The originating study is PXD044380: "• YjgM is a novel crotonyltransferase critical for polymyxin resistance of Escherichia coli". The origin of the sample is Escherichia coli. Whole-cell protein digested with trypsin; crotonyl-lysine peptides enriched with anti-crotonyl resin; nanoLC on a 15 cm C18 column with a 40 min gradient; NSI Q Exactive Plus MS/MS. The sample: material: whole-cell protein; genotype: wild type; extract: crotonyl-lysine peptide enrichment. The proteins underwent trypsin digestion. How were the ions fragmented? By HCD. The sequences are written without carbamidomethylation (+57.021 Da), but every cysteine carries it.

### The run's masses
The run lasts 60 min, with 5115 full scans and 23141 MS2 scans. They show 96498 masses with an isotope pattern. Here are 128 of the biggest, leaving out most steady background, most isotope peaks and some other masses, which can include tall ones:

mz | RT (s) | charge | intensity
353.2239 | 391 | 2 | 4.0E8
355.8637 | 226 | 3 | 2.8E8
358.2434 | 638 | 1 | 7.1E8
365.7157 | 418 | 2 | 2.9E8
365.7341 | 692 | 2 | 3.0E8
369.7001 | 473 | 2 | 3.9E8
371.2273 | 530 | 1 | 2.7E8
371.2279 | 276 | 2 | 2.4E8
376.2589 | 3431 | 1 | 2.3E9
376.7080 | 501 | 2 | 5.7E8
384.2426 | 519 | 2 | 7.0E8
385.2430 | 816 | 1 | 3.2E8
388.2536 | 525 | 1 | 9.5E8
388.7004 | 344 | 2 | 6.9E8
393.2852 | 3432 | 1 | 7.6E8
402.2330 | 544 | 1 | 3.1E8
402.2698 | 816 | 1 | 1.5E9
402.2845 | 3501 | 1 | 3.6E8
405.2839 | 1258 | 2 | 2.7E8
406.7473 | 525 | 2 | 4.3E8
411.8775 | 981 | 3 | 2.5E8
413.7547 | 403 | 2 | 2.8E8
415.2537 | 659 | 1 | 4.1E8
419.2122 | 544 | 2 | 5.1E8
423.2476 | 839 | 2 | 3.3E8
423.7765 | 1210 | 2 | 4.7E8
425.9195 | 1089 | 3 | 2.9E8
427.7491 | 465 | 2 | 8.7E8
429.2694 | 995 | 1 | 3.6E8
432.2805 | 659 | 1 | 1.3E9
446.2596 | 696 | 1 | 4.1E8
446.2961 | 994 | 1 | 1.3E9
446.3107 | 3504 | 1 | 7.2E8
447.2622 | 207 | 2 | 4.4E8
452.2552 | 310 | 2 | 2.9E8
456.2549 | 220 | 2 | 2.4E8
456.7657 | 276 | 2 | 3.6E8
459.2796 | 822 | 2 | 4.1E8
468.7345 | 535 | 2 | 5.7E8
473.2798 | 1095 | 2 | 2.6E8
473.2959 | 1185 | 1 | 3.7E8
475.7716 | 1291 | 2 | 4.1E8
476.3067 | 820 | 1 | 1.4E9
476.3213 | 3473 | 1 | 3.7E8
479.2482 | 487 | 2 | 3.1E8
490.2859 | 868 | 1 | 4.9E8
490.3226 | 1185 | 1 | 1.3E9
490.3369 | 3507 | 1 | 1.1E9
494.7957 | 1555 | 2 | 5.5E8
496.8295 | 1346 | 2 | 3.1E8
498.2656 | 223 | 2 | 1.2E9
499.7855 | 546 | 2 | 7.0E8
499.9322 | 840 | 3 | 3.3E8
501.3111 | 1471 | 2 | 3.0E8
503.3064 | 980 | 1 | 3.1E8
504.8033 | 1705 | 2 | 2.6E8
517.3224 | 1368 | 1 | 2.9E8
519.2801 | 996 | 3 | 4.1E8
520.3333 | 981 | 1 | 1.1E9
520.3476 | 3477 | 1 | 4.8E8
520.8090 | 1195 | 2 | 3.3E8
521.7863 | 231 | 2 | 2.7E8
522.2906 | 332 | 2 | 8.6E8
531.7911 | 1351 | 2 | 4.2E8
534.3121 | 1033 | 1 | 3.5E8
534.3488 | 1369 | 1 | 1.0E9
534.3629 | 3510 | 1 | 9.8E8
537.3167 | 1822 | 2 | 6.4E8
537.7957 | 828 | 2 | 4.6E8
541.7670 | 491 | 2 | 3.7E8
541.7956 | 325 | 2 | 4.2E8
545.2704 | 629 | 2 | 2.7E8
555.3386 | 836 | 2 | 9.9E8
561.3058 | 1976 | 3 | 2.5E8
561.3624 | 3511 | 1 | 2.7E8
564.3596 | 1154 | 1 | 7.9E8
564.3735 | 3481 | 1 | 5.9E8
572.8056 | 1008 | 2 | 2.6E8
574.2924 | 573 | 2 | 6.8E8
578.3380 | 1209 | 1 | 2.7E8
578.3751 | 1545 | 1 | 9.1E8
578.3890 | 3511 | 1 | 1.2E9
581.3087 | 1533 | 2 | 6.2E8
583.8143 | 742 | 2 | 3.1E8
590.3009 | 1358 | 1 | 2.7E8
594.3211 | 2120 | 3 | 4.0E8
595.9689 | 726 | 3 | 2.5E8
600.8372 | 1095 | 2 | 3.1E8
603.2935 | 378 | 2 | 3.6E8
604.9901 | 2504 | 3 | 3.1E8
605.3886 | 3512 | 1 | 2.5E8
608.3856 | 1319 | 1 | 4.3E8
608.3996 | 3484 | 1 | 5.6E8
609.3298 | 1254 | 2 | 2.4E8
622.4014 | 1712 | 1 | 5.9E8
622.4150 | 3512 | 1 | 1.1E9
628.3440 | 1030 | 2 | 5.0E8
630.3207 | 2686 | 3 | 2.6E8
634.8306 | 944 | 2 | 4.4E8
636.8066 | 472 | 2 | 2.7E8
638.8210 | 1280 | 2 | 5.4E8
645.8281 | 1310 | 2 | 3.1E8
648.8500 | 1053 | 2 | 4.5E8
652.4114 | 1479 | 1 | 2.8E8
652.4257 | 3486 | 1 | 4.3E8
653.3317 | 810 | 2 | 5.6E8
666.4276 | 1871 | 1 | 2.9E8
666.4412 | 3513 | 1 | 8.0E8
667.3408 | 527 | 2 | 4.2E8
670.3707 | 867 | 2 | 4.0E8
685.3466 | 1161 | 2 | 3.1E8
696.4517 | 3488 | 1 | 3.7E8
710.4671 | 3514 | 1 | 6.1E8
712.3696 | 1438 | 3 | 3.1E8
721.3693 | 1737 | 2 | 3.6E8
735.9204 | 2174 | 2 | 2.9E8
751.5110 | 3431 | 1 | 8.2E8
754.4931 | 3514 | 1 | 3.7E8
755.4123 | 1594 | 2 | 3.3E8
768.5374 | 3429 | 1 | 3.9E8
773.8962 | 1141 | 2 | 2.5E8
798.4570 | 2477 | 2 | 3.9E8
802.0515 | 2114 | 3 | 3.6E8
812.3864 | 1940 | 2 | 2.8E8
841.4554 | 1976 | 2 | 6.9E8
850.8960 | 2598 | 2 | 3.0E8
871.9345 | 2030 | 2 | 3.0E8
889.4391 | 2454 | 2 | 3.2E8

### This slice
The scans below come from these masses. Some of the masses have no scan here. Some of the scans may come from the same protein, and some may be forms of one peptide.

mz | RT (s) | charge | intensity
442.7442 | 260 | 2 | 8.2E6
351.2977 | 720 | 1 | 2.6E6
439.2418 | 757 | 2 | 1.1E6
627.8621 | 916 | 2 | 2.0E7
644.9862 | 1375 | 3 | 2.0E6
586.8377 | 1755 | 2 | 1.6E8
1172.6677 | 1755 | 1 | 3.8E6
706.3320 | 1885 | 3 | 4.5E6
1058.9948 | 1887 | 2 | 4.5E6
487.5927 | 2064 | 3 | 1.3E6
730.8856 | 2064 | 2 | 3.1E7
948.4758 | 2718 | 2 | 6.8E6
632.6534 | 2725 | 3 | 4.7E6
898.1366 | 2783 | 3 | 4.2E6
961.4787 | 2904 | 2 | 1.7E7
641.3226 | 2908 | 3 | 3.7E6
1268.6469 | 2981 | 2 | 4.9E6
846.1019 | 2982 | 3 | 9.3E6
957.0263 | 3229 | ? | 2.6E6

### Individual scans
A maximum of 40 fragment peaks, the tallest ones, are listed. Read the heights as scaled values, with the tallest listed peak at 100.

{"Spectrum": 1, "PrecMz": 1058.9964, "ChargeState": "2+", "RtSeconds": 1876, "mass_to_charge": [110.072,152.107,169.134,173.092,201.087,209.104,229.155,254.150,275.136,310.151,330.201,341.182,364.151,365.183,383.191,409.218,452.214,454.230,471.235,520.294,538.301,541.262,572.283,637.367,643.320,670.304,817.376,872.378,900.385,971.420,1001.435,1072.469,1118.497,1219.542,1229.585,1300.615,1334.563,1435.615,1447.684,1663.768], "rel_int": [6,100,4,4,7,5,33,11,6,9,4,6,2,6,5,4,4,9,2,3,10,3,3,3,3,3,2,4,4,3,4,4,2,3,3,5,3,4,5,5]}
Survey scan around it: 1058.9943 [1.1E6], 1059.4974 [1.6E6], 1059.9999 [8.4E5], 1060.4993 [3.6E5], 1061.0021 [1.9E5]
Peak identities:
mz,ion
110.07,immonium H
173.09,a2
201.09,b2
229.16,y2
310.15,int HAT
330.20,y3
341.18,int GK[Crotonyl]S
364.15,int SEF
365.18,int EGK[Crotonyl]-H2O
383.19,int EGK[Crotonyl]
409.22,int VHAT
454.23,b4
471.24,int AYVH
538.30,y5
541.26,b5
637.37,y6
670.30,b6
817.38,b7
1229.59,y11
1300.62,y12
1447.68,y13
1663.77,y15
Match: AEGK[Crotonyl]SEFAENDAYVHATPL [high]

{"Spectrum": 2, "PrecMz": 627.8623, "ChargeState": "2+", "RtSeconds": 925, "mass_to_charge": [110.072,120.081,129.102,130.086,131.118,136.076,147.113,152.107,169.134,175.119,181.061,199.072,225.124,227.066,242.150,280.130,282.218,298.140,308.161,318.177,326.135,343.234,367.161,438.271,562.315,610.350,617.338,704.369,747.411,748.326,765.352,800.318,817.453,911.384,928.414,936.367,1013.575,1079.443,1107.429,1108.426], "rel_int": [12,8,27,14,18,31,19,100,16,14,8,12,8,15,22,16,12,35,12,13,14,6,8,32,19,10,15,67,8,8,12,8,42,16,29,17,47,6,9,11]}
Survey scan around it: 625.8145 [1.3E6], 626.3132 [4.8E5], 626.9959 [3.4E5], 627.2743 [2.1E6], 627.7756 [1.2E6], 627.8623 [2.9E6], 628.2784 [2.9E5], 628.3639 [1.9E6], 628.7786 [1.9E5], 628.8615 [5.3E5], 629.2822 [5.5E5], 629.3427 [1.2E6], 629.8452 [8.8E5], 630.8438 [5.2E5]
Peak identities:
mz,ion
175.12,y1
225.12,b2-NH3
242.15,b2
438.27,b3
562.32,y10-H2O++
617.34,y6
704.37,y7
817.45,y8
1013.58,y9
Match: IQK[Crotonyl]ISGANLSR [very high]

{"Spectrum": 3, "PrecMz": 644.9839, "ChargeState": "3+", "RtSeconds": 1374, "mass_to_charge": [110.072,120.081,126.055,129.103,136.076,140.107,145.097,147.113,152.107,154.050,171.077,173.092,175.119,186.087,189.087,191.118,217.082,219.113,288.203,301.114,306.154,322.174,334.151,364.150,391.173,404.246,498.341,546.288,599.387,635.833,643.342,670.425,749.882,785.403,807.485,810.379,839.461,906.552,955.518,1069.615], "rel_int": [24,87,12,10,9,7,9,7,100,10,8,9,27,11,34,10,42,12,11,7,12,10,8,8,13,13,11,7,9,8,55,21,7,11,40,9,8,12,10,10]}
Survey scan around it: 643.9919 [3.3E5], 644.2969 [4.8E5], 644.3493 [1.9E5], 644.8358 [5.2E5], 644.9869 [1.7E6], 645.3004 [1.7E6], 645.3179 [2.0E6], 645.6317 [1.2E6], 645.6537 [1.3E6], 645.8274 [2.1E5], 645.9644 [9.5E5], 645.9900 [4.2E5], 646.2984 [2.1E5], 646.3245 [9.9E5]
Peak identities:
mz,ion
110.07,immonium H
120.08,immonium F
136.08,immonium Y
145.10,int AT-CO
173.09,int AT
175.12,y1
189.09,a2
191.12,int FA-CO
217.08,b2
219.11,int FA
288.20,y2
301.11,int NDA
364.15,b3
404.25,y7++
498.34,y4
599.39,y5
670.43,y6
749.88,y13++
785.40,y14++
807.49,y7
906.55,y8
1069.62,y9
Match: SEFAENDAYVHATPLIR [very high]

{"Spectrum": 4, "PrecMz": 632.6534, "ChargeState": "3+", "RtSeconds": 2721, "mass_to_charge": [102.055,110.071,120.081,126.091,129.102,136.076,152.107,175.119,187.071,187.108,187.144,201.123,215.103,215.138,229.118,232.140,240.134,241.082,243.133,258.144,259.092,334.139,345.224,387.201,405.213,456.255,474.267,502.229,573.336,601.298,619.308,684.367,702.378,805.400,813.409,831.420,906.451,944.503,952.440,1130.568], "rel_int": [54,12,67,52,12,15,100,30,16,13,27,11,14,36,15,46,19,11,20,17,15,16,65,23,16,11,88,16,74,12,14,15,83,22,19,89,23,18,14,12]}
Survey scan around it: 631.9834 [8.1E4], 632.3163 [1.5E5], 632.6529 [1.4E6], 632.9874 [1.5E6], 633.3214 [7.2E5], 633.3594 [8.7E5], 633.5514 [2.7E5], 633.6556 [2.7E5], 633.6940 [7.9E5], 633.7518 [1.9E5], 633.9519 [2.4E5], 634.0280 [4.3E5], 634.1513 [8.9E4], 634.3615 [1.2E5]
Peak identities:
mz,ion
102.06,immonium E
120.08,immonium F
126.09,immonium K(ac)-NH3
175.12,y1
187.07,int GE
187.11,a2
201.12,int EV-CO
215.10,b2
215.14,int EI-CO
229.12,int EV
232.14,y2
240.13,int SK[Acetyl]-H2O
241.08,int EE-H2O
243.13,int EI
258.14,int SK[Acetyl]
259.09,int EE
334.14,int FGE
345.22,y3
387.20,int FSK[Acetyl]-H2O
405.21,int FSK[Acetyl]
456.26,y4-H2O
474.27,y4
573.34,y5
601.30,b5-H2O
619.31,b5
684.37,y6-H2O
702.38,y6
813.41,y7-H2O
831.42,y7
944.50,y8
952.44,b8
1130.57,y10
Match: VDFSK[Acetyl]FGEIEEVELGR [high]

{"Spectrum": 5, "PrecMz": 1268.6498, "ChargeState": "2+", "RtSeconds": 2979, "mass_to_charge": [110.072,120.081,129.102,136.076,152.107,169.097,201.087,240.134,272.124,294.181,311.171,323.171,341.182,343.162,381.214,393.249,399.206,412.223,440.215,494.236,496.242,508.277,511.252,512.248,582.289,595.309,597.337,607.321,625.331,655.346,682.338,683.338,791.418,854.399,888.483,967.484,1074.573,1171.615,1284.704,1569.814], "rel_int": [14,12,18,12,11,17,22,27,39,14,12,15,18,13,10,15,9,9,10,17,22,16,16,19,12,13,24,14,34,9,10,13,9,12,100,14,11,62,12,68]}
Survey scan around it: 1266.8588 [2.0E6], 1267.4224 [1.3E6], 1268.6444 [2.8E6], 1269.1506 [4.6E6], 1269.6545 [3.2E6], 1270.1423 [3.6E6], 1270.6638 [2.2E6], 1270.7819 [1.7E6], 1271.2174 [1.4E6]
Peak identities:
mz,ion
120.08,immonium F
129.10,y1-H2O
169.10,int AP
201.09,b2
240.13,int AAP
272.12,b3
294.18,int PK[Crotonyl]
311.17,int AAPA
341.18,int PAAT
343.16,b4
381.21,y3
393.25,int PK[Crotonyl]V
399.21,int IPGM
412.22,a5
440.22,b5
496.24,y4
508.28,int PK[Crotonyl]VD
511.25,b6
582.29,b7
595.31,y5
655.35,a8
682.34,int PGMLPW
683.34,b8
854.40,b11
888.48,y7
967.48,b12
1074.57,y8
1171.62,y9
1284.70,y10
1569.81,y13
Match: AEAAPAATGGGIPGMLPWPK[Crotonyl]VDFSK [very high]

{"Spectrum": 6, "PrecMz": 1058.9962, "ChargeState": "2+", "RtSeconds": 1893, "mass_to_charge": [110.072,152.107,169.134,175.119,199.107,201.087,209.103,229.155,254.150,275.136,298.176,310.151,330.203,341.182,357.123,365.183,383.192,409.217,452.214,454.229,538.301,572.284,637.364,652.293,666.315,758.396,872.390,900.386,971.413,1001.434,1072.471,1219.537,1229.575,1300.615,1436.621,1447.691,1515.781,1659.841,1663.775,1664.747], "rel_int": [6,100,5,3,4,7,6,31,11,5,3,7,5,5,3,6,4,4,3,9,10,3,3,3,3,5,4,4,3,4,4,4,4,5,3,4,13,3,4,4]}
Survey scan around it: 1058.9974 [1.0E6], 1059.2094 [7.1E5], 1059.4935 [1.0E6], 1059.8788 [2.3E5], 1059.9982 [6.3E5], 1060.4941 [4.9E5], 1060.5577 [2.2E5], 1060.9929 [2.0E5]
The same precursor as scan 1 and at about the same time. Shared peaks include that scan's y2, y3, y5, y6, y11, y12, y13 and y15.
Peak identities:
mz,ion
110.07,immonium H
201.09,b2
229.16,y2
310.15,int HAT
330.20,y3
341.18,int GK[Crotonyl]S
365.18,int EGK[Crotonyl]-H2O
383.19,int EGK[Crotonyl]
409.22,int VHAT
454.23,b4
538.30,y5
637.36,y6
652.29,b6-H2O
1229.58,y11
1300.62,y12
1447.69,y13
1663.78,y15
Match: AEGK[Crotonyl]SEFAENDAYVHATPL [high]

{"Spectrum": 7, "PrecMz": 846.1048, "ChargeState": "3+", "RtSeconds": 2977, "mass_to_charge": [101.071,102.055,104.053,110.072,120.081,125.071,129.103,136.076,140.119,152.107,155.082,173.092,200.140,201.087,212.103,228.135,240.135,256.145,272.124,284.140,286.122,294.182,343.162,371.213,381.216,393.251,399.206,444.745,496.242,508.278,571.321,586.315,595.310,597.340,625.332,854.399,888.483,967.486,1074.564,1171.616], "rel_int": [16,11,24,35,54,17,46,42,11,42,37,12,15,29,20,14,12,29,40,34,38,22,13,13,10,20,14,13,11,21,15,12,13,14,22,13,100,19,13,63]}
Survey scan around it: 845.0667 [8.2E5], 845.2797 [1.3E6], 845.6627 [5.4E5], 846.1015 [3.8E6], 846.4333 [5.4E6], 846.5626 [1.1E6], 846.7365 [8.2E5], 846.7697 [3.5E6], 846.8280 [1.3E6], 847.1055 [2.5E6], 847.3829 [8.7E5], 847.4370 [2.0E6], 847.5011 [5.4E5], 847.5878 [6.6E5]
The same neutral mass as scan 5, in a different charge state and at about the same time. Recurring here: scan 5's b11, b12, y3, y4, y5, y7, y8 and y9.
Peak identities:
mz,ion
102.06,immonium E
104.05,immonium M
120.08,immonium F
129.10,y1-H2O
155.08,int PG
173.09,a2
201.09,b2
228.14,int GGI
240.14,int AAP
256.15,int PW-CO
272.12,b3
284.14,int PW
286.12,int PGM
294.18,int PK[Crotonyl]
343.16,b4
381.22,y3
393.25,int PK[Crotonyl]V
399.21,int IPGM
444.75,y7++
496.24,y4
508.28,int PK[Crotonyl]VD
586.32,y9++
595.31,y5
854.40,b11
888.48,y7
967.49,b12
1074.56,y8
1171.62,y9
Match: AEAAPAATGGGIPGMLPWPK[Crotonyl]VDFSK [high]

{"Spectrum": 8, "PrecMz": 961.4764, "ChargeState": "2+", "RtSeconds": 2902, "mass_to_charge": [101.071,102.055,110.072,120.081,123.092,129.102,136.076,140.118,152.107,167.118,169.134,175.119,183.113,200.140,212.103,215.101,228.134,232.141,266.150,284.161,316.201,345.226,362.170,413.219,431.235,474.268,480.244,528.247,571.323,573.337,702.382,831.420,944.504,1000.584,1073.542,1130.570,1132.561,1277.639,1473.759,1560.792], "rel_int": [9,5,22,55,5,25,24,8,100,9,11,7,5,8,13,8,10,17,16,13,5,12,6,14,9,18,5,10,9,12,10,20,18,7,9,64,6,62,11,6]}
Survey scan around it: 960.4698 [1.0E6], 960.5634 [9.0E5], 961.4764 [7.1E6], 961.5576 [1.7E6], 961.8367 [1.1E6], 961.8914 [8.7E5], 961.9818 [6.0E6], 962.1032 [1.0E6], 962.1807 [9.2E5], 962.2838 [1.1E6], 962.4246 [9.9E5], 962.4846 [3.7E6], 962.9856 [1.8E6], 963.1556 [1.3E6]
Against scan 4, the neutral mass is about 26.00 Da heavier. Shared peaks include that scan's y2, y3, y4, y5, y6, y7, y8 and y10.
Peak identities:
mz,ion
102.06,immonium E
120.08,immonium F
175.12,y1
215.10,b2
232.14,y2
266.15,int SK[Crotonyl]-H2O
284.16,int SK[Crotonyl]
345.23,y3
362.17,b3
474.27,y4
573.34,y5
702.38,y6
831.42,y7
944.50,y8
1073.54,y9
1130.57,y10
1277.64,y11
1473.76,y12
1560.79,y13
Match: VDFSK[Crotonyl]FGEIEEVELGR [very high]

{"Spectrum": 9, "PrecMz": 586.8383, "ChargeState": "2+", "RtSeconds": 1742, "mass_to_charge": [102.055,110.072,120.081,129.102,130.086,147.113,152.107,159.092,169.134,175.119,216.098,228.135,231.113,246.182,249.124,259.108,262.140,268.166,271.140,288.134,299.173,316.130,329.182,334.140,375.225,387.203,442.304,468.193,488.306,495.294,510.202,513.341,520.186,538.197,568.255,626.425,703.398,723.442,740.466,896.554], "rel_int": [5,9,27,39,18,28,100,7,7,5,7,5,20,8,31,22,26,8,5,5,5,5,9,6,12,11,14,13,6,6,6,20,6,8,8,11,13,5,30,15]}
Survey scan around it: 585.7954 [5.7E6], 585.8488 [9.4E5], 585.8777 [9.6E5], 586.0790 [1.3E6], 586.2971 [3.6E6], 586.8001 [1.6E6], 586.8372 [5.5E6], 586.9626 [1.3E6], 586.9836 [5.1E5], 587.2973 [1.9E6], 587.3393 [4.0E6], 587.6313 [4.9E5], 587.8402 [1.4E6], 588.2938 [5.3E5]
Peak identities:
mz,ion
102.06,a1
120.08,immonium F
129.10,y1-H2O
130.09,y1-NH3
147.11,y1
228.14,int NL
246.18,y2
249.12,a2
259.11,b2-H2O
268.17,int AK[Crotonyl]
271.14,int GVN
299.17,int NLA
316.13,b3-H2O
334.14,b3
442.30,y3
495.29,int NLAK[Crotonyl]
513.34,y4
626.43,y5
723.44,y6-NH3
740.47,y6
896.55,y8
Match: EFGVNLAK[Crotonyl]VK [very high]

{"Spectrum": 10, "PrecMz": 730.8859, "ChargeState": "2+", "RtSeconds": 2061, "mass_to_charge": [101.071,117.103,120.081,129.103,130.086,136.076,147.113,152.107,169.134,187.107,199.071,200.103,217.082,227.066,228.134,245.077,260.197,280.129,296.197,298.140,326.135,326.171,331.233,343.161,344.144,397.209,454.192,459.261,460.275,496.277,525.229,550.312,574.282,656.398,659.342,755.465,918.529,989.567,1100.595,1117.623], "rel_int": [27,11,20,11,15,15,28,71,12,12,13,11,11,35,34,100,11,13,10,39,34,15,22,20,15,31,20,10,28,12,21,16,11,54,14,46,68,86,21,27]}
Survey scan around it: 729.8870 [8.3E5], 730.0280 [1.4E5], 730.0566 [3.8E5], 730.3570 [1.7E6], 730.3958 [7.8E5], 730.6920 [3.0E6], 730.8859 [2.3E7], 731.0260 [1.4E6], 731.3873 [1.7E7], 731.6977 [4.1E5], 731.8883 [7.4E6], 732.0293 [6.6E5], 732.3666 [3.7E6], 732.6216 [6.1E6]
Peak identities:
mz,ion
101.07,immonium Q
129.10,y1-H2O
130.09,y1-NH3
136.08,immonium Y
147.11,y1
200.10,int QA
217.08,a2
227.07,b2-H2O
228.13,int VQ
245.08,b2
260.20,y2
296.20,int VK[Crotonyl]
326.14,b3-H2O
326.17,int K[Crotonyl]E
331.23,y3
343.16,int DVQ
344.14,b3
397.21,int K[Crotonyl]EA
454.19,b4-H2O
459.26,int YVK[Crotonyl]
460.28,y4
496.28,int VK[Crotonyl]EA
525.23,b5-H2O
550.31,y9-H2O++
656.40,y5
755.47,y6
918.53,y7
989.57,y8
1100.60,y9-NH3
1117.62,y9
Match: EDVQAYVK[Crotonyl]EAIK [very high]

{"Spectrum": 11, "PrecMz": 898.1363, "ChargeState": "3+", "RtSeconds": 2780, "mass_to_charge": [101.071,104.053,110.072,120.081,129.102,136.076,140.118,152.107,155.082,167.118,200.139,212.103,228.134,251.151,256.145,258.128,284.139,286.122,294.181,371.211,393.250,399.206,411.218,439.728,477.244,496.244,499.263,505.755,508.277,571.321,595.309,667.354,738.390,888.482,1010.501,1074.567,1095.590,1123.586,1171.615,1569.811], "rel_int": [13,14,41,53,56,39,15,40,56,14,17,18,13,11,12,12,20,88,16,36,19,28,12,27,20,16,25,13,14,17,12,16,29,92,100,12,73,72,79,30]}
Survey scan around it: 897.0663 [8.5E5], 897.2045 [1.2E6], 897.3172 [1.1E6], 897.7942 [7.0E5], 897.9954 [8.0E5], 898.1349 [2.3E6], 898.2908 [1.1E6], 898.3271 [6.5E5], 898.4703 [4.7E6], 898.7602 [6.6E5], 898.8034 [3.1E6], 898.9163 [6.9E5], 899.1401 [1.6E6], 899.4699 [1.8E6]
Compared with scan 7, this peptide measures about 156.09 Da heavier. The peaks in common include that scan's y4, y5, y7, y8 and y9. Shifted by that mass: that scan's b4 to 499.26 (b5 here), b11 to 1010.50 (b12 here), b12 to 1123.59 (b13 here).
Peak identities:
mz,ion
104.05,immonium M
120.08,immonium F
129.10,y1-H2O
155.08,int PG
228.13,int GGI
256.15,int PW-CO
284.14,int PW
286.12,int PGM
294.18,int PK[Crotonyl]
393.25,int PK[Crotonyl]V
399.21,int IPGM
411.22,b9-H2O++
439.73,b10-H2O++
477.24,b11++
496.24,y4
499.26,b5
505.76,b12++
508.28,int PK[Crotonyl]VD
595.31,y5
667.35,b7
738.39,b8
888.48,y7
1010.50,b12
1074.57,y8
1095.59,a13
1123.59,b13
1171.62,y9
1569.81,y13
Match: RAEAAPAATGGGIPGMLPWPK[Crotonyl]VDFSK [high]

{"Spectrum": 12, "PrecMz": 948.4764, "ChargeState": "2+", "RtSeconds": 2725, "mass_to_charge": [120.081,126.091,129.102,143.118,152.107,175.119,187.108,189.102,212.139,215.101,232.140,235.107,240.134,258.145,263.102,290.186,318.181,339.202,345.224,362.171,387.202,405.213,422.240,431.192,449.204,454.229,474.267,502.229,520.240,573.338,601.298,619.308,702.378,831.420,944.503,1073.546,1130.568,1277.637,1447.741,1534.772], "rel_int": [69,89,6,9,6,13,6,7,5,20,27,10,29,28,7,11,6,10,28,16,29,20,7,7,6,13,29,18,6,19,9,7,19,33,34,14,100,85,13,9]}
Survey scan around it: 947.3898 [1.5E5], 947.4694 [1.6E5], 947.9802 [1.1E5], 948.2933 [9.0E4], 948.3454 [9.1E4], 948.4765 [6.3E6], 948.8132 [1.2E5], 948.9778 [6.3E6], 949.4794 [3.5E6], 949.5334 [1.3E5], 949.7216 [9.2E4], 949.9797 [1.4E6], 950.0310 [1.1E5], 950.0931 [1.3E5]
The same neutral mass as scan 4, in a different charge state and at about the same time. The peaks in common include that scan's y2, y3, y4, y5, y6, y7, y8 and y10.
Peak identities:
mz,ion
120.08,immonium F
126.09,immonium K(ac)-NH3
143.12,immonium K(ac)
175.12,y1
187.11,a2
215.10,b2
232.14,y2
235.11,int FS
240.13,int SK[Acetyl]-H2O
258.15,int SK[Acetyl]
263.10,int DF
290.19,int K[Acetyl]F-CO
318.18,int K[Acetyl]F
345.22,y3
362.17,b3
387.20,int FSK[Acetyl]-H2O
405.21,int FSK[Acetyl]
431.19,b4-H2O
449.20,b4
474.27,y4
520.24,int DFSK[Acetyl]
573.34,y5
601.30,b5-H2O
619.31,b5
702.38,y6
831.42,y7
944.50,y8
1073.55,y9
1130.57,y10
1277.64,y11
1447.74,y12
1534.77,y13
Match: VDFSK[Acetyl]FGEIEEVELGR [high]

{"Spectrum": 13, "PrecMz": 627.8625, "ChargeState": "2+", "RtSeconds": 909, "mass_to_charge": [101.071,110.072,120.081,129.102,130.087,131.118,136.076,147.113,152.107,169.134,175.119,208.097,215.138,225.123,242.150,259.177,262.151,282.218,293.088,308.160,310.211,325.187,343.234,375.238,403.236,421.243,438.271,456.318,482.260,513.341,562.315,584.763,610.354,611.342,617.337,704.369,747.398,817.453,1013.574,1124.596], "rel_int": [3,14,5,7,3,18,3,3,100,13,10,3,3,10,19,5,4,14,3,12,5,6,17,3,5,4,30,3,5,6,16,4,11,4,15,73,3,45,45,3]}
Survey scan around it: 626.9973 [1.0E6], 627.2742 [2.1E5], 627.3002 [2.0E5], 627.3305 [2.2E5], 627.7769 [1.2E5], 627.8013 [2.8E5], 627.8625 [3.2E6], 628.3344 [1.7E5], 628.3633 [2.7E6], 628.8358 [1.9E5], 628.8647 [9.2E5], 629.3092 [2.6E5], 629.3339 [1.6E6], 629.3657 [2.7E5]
Same precursor as scan 2 and at about the same time. Recurring here: scan 2's b2, b3, y1, y6, y7, y8 and y9.
Peak identities:
mz,ion
101.07,immonium Q
175.12,y1
225.12,b2-NH3
242.15,b2
262.15,y2
282.22,int K[Crotonyl]I-CO
310.21,int K[Crotonyl]I
325.19,int QK[Crotonyl]
375.24,y3
421.24,b3-NH3
438.27,b3
562.32,y10-H2O++
617.34,y6
704.37,y7
817.45,y8
1013.57,y9
1124.60,y10-NH3
Match: IQK[Crotonyl]ISGANLSR [very high]

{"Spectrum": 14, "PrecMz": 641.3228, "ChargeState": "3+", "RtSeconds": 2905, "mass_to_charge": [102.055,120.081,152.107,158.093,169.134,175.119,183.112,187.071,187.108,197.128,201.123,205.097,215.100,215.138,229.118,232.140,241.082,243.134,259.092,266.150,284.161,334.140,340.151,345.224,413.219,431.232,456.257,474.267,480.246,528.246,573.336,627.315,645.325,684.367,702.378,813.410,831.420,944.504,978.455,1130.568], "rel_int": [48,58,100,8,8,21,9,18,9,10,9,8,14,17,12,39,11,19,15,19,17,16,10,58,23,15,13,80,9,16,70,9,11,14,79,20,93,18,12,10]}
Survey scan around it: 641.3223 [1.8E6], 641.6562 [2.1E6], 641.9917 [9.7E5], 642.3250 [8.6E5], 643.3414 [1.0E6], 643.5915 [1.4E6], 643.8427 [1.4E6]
Same neutral mass as scan 8, at another charge and at about the same time. Shared peaks include scan 8's y2, y3, y4, y5, y6, y7, y8 and y10.
Peak identities:
mz,ion
102.06,immonium E
120.08,immonium F
158.09,y1-NH3
175.12,y1
187.07,int GE
187.11,a2
201.12,int EV-CO
205.10,int FG
215.10,b2
215.14,int EI-CO
229.12,int EV
232.14,y2
241.08,int EE-H2O
243.13,int EI
259.09,int EE
266.15,int SK[Crotonyl]-H2O
284.16,int SK[Crotonyl]
334.14,int FGE
345.22,y3
413.22,int FSK[Crotonyl]-H2O
431.23,int FSK[Crotonyl]
456.26,y4-H2O
474.27,y4
573.34,y5
627.32,b5-H2O
645.33,b5
684.37,y6-H2O
702.38,y6
813.41,y7-H2O
831.42,y7
944.50,y8
978.46,b8
1130.57,y10
Match: VDFSK[Crotonyl]FGEIEEVELGR [very high]

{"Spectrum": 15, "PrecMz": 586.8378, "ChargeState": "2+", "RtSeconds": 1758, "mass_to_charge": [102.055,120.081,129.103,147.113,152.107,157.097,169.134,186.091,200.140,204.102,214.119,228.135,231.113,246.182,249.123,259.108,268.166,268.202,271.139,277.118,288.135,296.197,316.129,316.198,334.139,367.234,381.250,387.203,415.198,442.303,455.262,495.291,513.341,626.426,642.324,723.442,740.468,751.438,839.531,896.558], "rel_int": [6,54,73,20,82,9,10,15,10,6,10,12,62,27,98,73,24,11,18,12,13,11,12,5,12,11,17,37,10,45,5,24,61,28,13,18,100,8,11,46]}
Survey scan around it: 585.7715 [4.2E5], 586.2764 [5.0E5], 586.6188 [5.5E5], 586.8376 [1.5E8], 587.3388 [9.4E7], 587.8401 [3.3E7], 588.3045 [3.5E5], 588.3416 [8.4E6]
The same precursor as scan 9 and at about the same time. Shared peaks include scan 9's b3, y1, y2, y3, y4, y5, y6 and y8.
Peak identities:
mz,ion
102.06,a1
120.08,immonium F
129.10,y1-H2O
147.11,y1
157.10,int GV
200.14,int NL-CO
214.12,int VN
228.14,int NL
246.18,y2
249.12,a2
259.11,b2-H2O
268.17,int AK[Crotonyl]
268.20,int K[Crotonyl]V-CO
271.14,int GVN
277.12,b2
296.20,int K[Crotonyl]V
316.13,b3-H2O
334.14,b3
367.23,int AK[Crotonyl]V
381.25,int LAK[Crotonyl]
415.20,b4-H2O
442.30,y3
495.29,int NLAK[Crotonyl]
513.34,y4
626.43,y5
642.32,b6-H2O
723.44,y6-NH3
740.47,y6
839.53,y7
896.56,y8
Match: EFGVNLAK[Crotonyl]VK [very high]

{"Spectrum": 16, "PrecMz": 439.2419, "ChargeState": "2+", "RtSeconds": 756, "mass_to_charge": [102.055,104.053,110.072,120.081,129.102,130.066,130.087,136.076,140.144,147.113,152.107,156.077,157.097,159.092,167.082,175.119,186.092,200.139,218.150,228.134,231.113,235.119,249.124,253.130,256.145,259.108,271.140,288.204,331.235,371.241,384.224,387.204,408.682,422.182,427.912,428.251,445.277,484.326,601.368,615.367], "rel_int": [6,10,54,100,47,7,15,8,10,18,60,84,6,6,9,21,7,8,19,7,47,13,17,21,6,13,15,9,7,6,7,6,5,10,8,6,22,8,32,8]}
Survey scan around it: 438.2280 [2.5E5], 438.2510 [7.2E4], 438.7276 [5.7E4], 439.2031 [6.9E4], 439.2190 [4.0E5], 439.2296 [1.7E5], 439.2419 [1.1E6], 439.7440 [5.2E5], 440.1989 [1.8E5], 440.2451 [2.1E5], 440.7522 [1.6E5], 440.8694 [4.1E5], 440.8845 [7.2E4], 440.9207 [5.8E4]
Relative to scan 15, the neutral mass is about 295.19 Da lighter. The peaks in common include that scan's y1. Moved by the same mass: scan 15's y4 to 218.15 (y2 here), y5 to 331.24 (y3 here), y6 to 445.28 (y4 here), y8 to 601.37 (y6 here).
Peak identities:
mz,ion
102.06,a1
120.08,immonium F
129.10,y1-H2O
130.09,y1-NH3
147.11,y1
200.14,y2-H2O
218.15,y2
249.12,a2
259.11,b2-H2O
271.14,int GVN
331.24,y3
384.22,int GVNL
428.25,y4-NH3
445.28,y4
601.37,y6
Match: EFGVNLAK [high]

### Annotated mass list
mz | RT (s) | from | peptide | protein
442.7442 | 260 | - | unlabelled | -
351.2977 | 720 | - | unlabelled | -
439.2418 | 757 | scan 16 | EFGVNLAK | aceF
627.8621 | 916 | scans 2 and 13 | IQK[Crotonyl]ISGANLSR | aceF
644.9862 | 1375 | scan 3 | SEFAENDAYVHATPLIR | aceF
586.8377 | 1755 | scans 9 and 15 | EFGVNLAK[Crotonyl]VK | aceF
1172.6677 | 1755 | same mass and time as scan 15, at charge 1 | EFGVNLAK[Crotonyl]VK | aceF
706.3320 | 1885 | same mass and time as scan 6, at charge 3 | AEGK[Crotonyl]SEFAENDAYVHATPL | aceF
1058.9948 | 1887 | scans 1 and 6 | AEGK[Crotonyl]SEFAENDAYVHATPL | aceF
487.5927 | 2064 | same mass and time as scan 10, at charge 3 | EDVQAYVK[Crotonyl]EAIK | aceF
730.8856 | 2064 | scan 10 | EDVQAYVK[Crotonyl]EAIK | aceF
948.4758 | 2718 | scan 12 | VDFSK[Acetyl]FGEIEEVELGR | aceF
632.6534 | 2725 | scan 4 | VDFSK[Acetyl]FGEIEEVELGR | aceF
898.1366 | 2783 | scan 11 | RAEAAPAATGGGIPGMLPWPK[Crotonyl]VDFSK | aceF
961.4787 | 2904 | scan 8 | VDFSK[Crotonyl]FGEIEEVELGR | aceF
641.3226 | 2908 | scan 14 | VDFSK[Crotonyl]FGEIEEVELGR | aceF
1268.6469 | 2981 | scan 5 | AEAAPAATGGGIPGMLPWPK[Crotonyl]VDFSK | aceF
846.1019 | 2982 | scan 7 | AEAAPAATGGGIPGMLPWPK[Crotonyl]VDFSK | aceF
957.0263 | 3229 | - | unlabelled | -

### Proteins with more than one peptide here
- Scans 1, 2, 3, 4, 5, 6, 7, 8, 9, 10, 11, 12, 13, 14, 15 and 16: 9 peptides of Dihydrolipoyllysine-residue acetyltransferase component of pyruvate dehydrogenase complex (aceF, P06959). These scans cover residues 314-334, 339-348 and 359-418 of its 630 residues.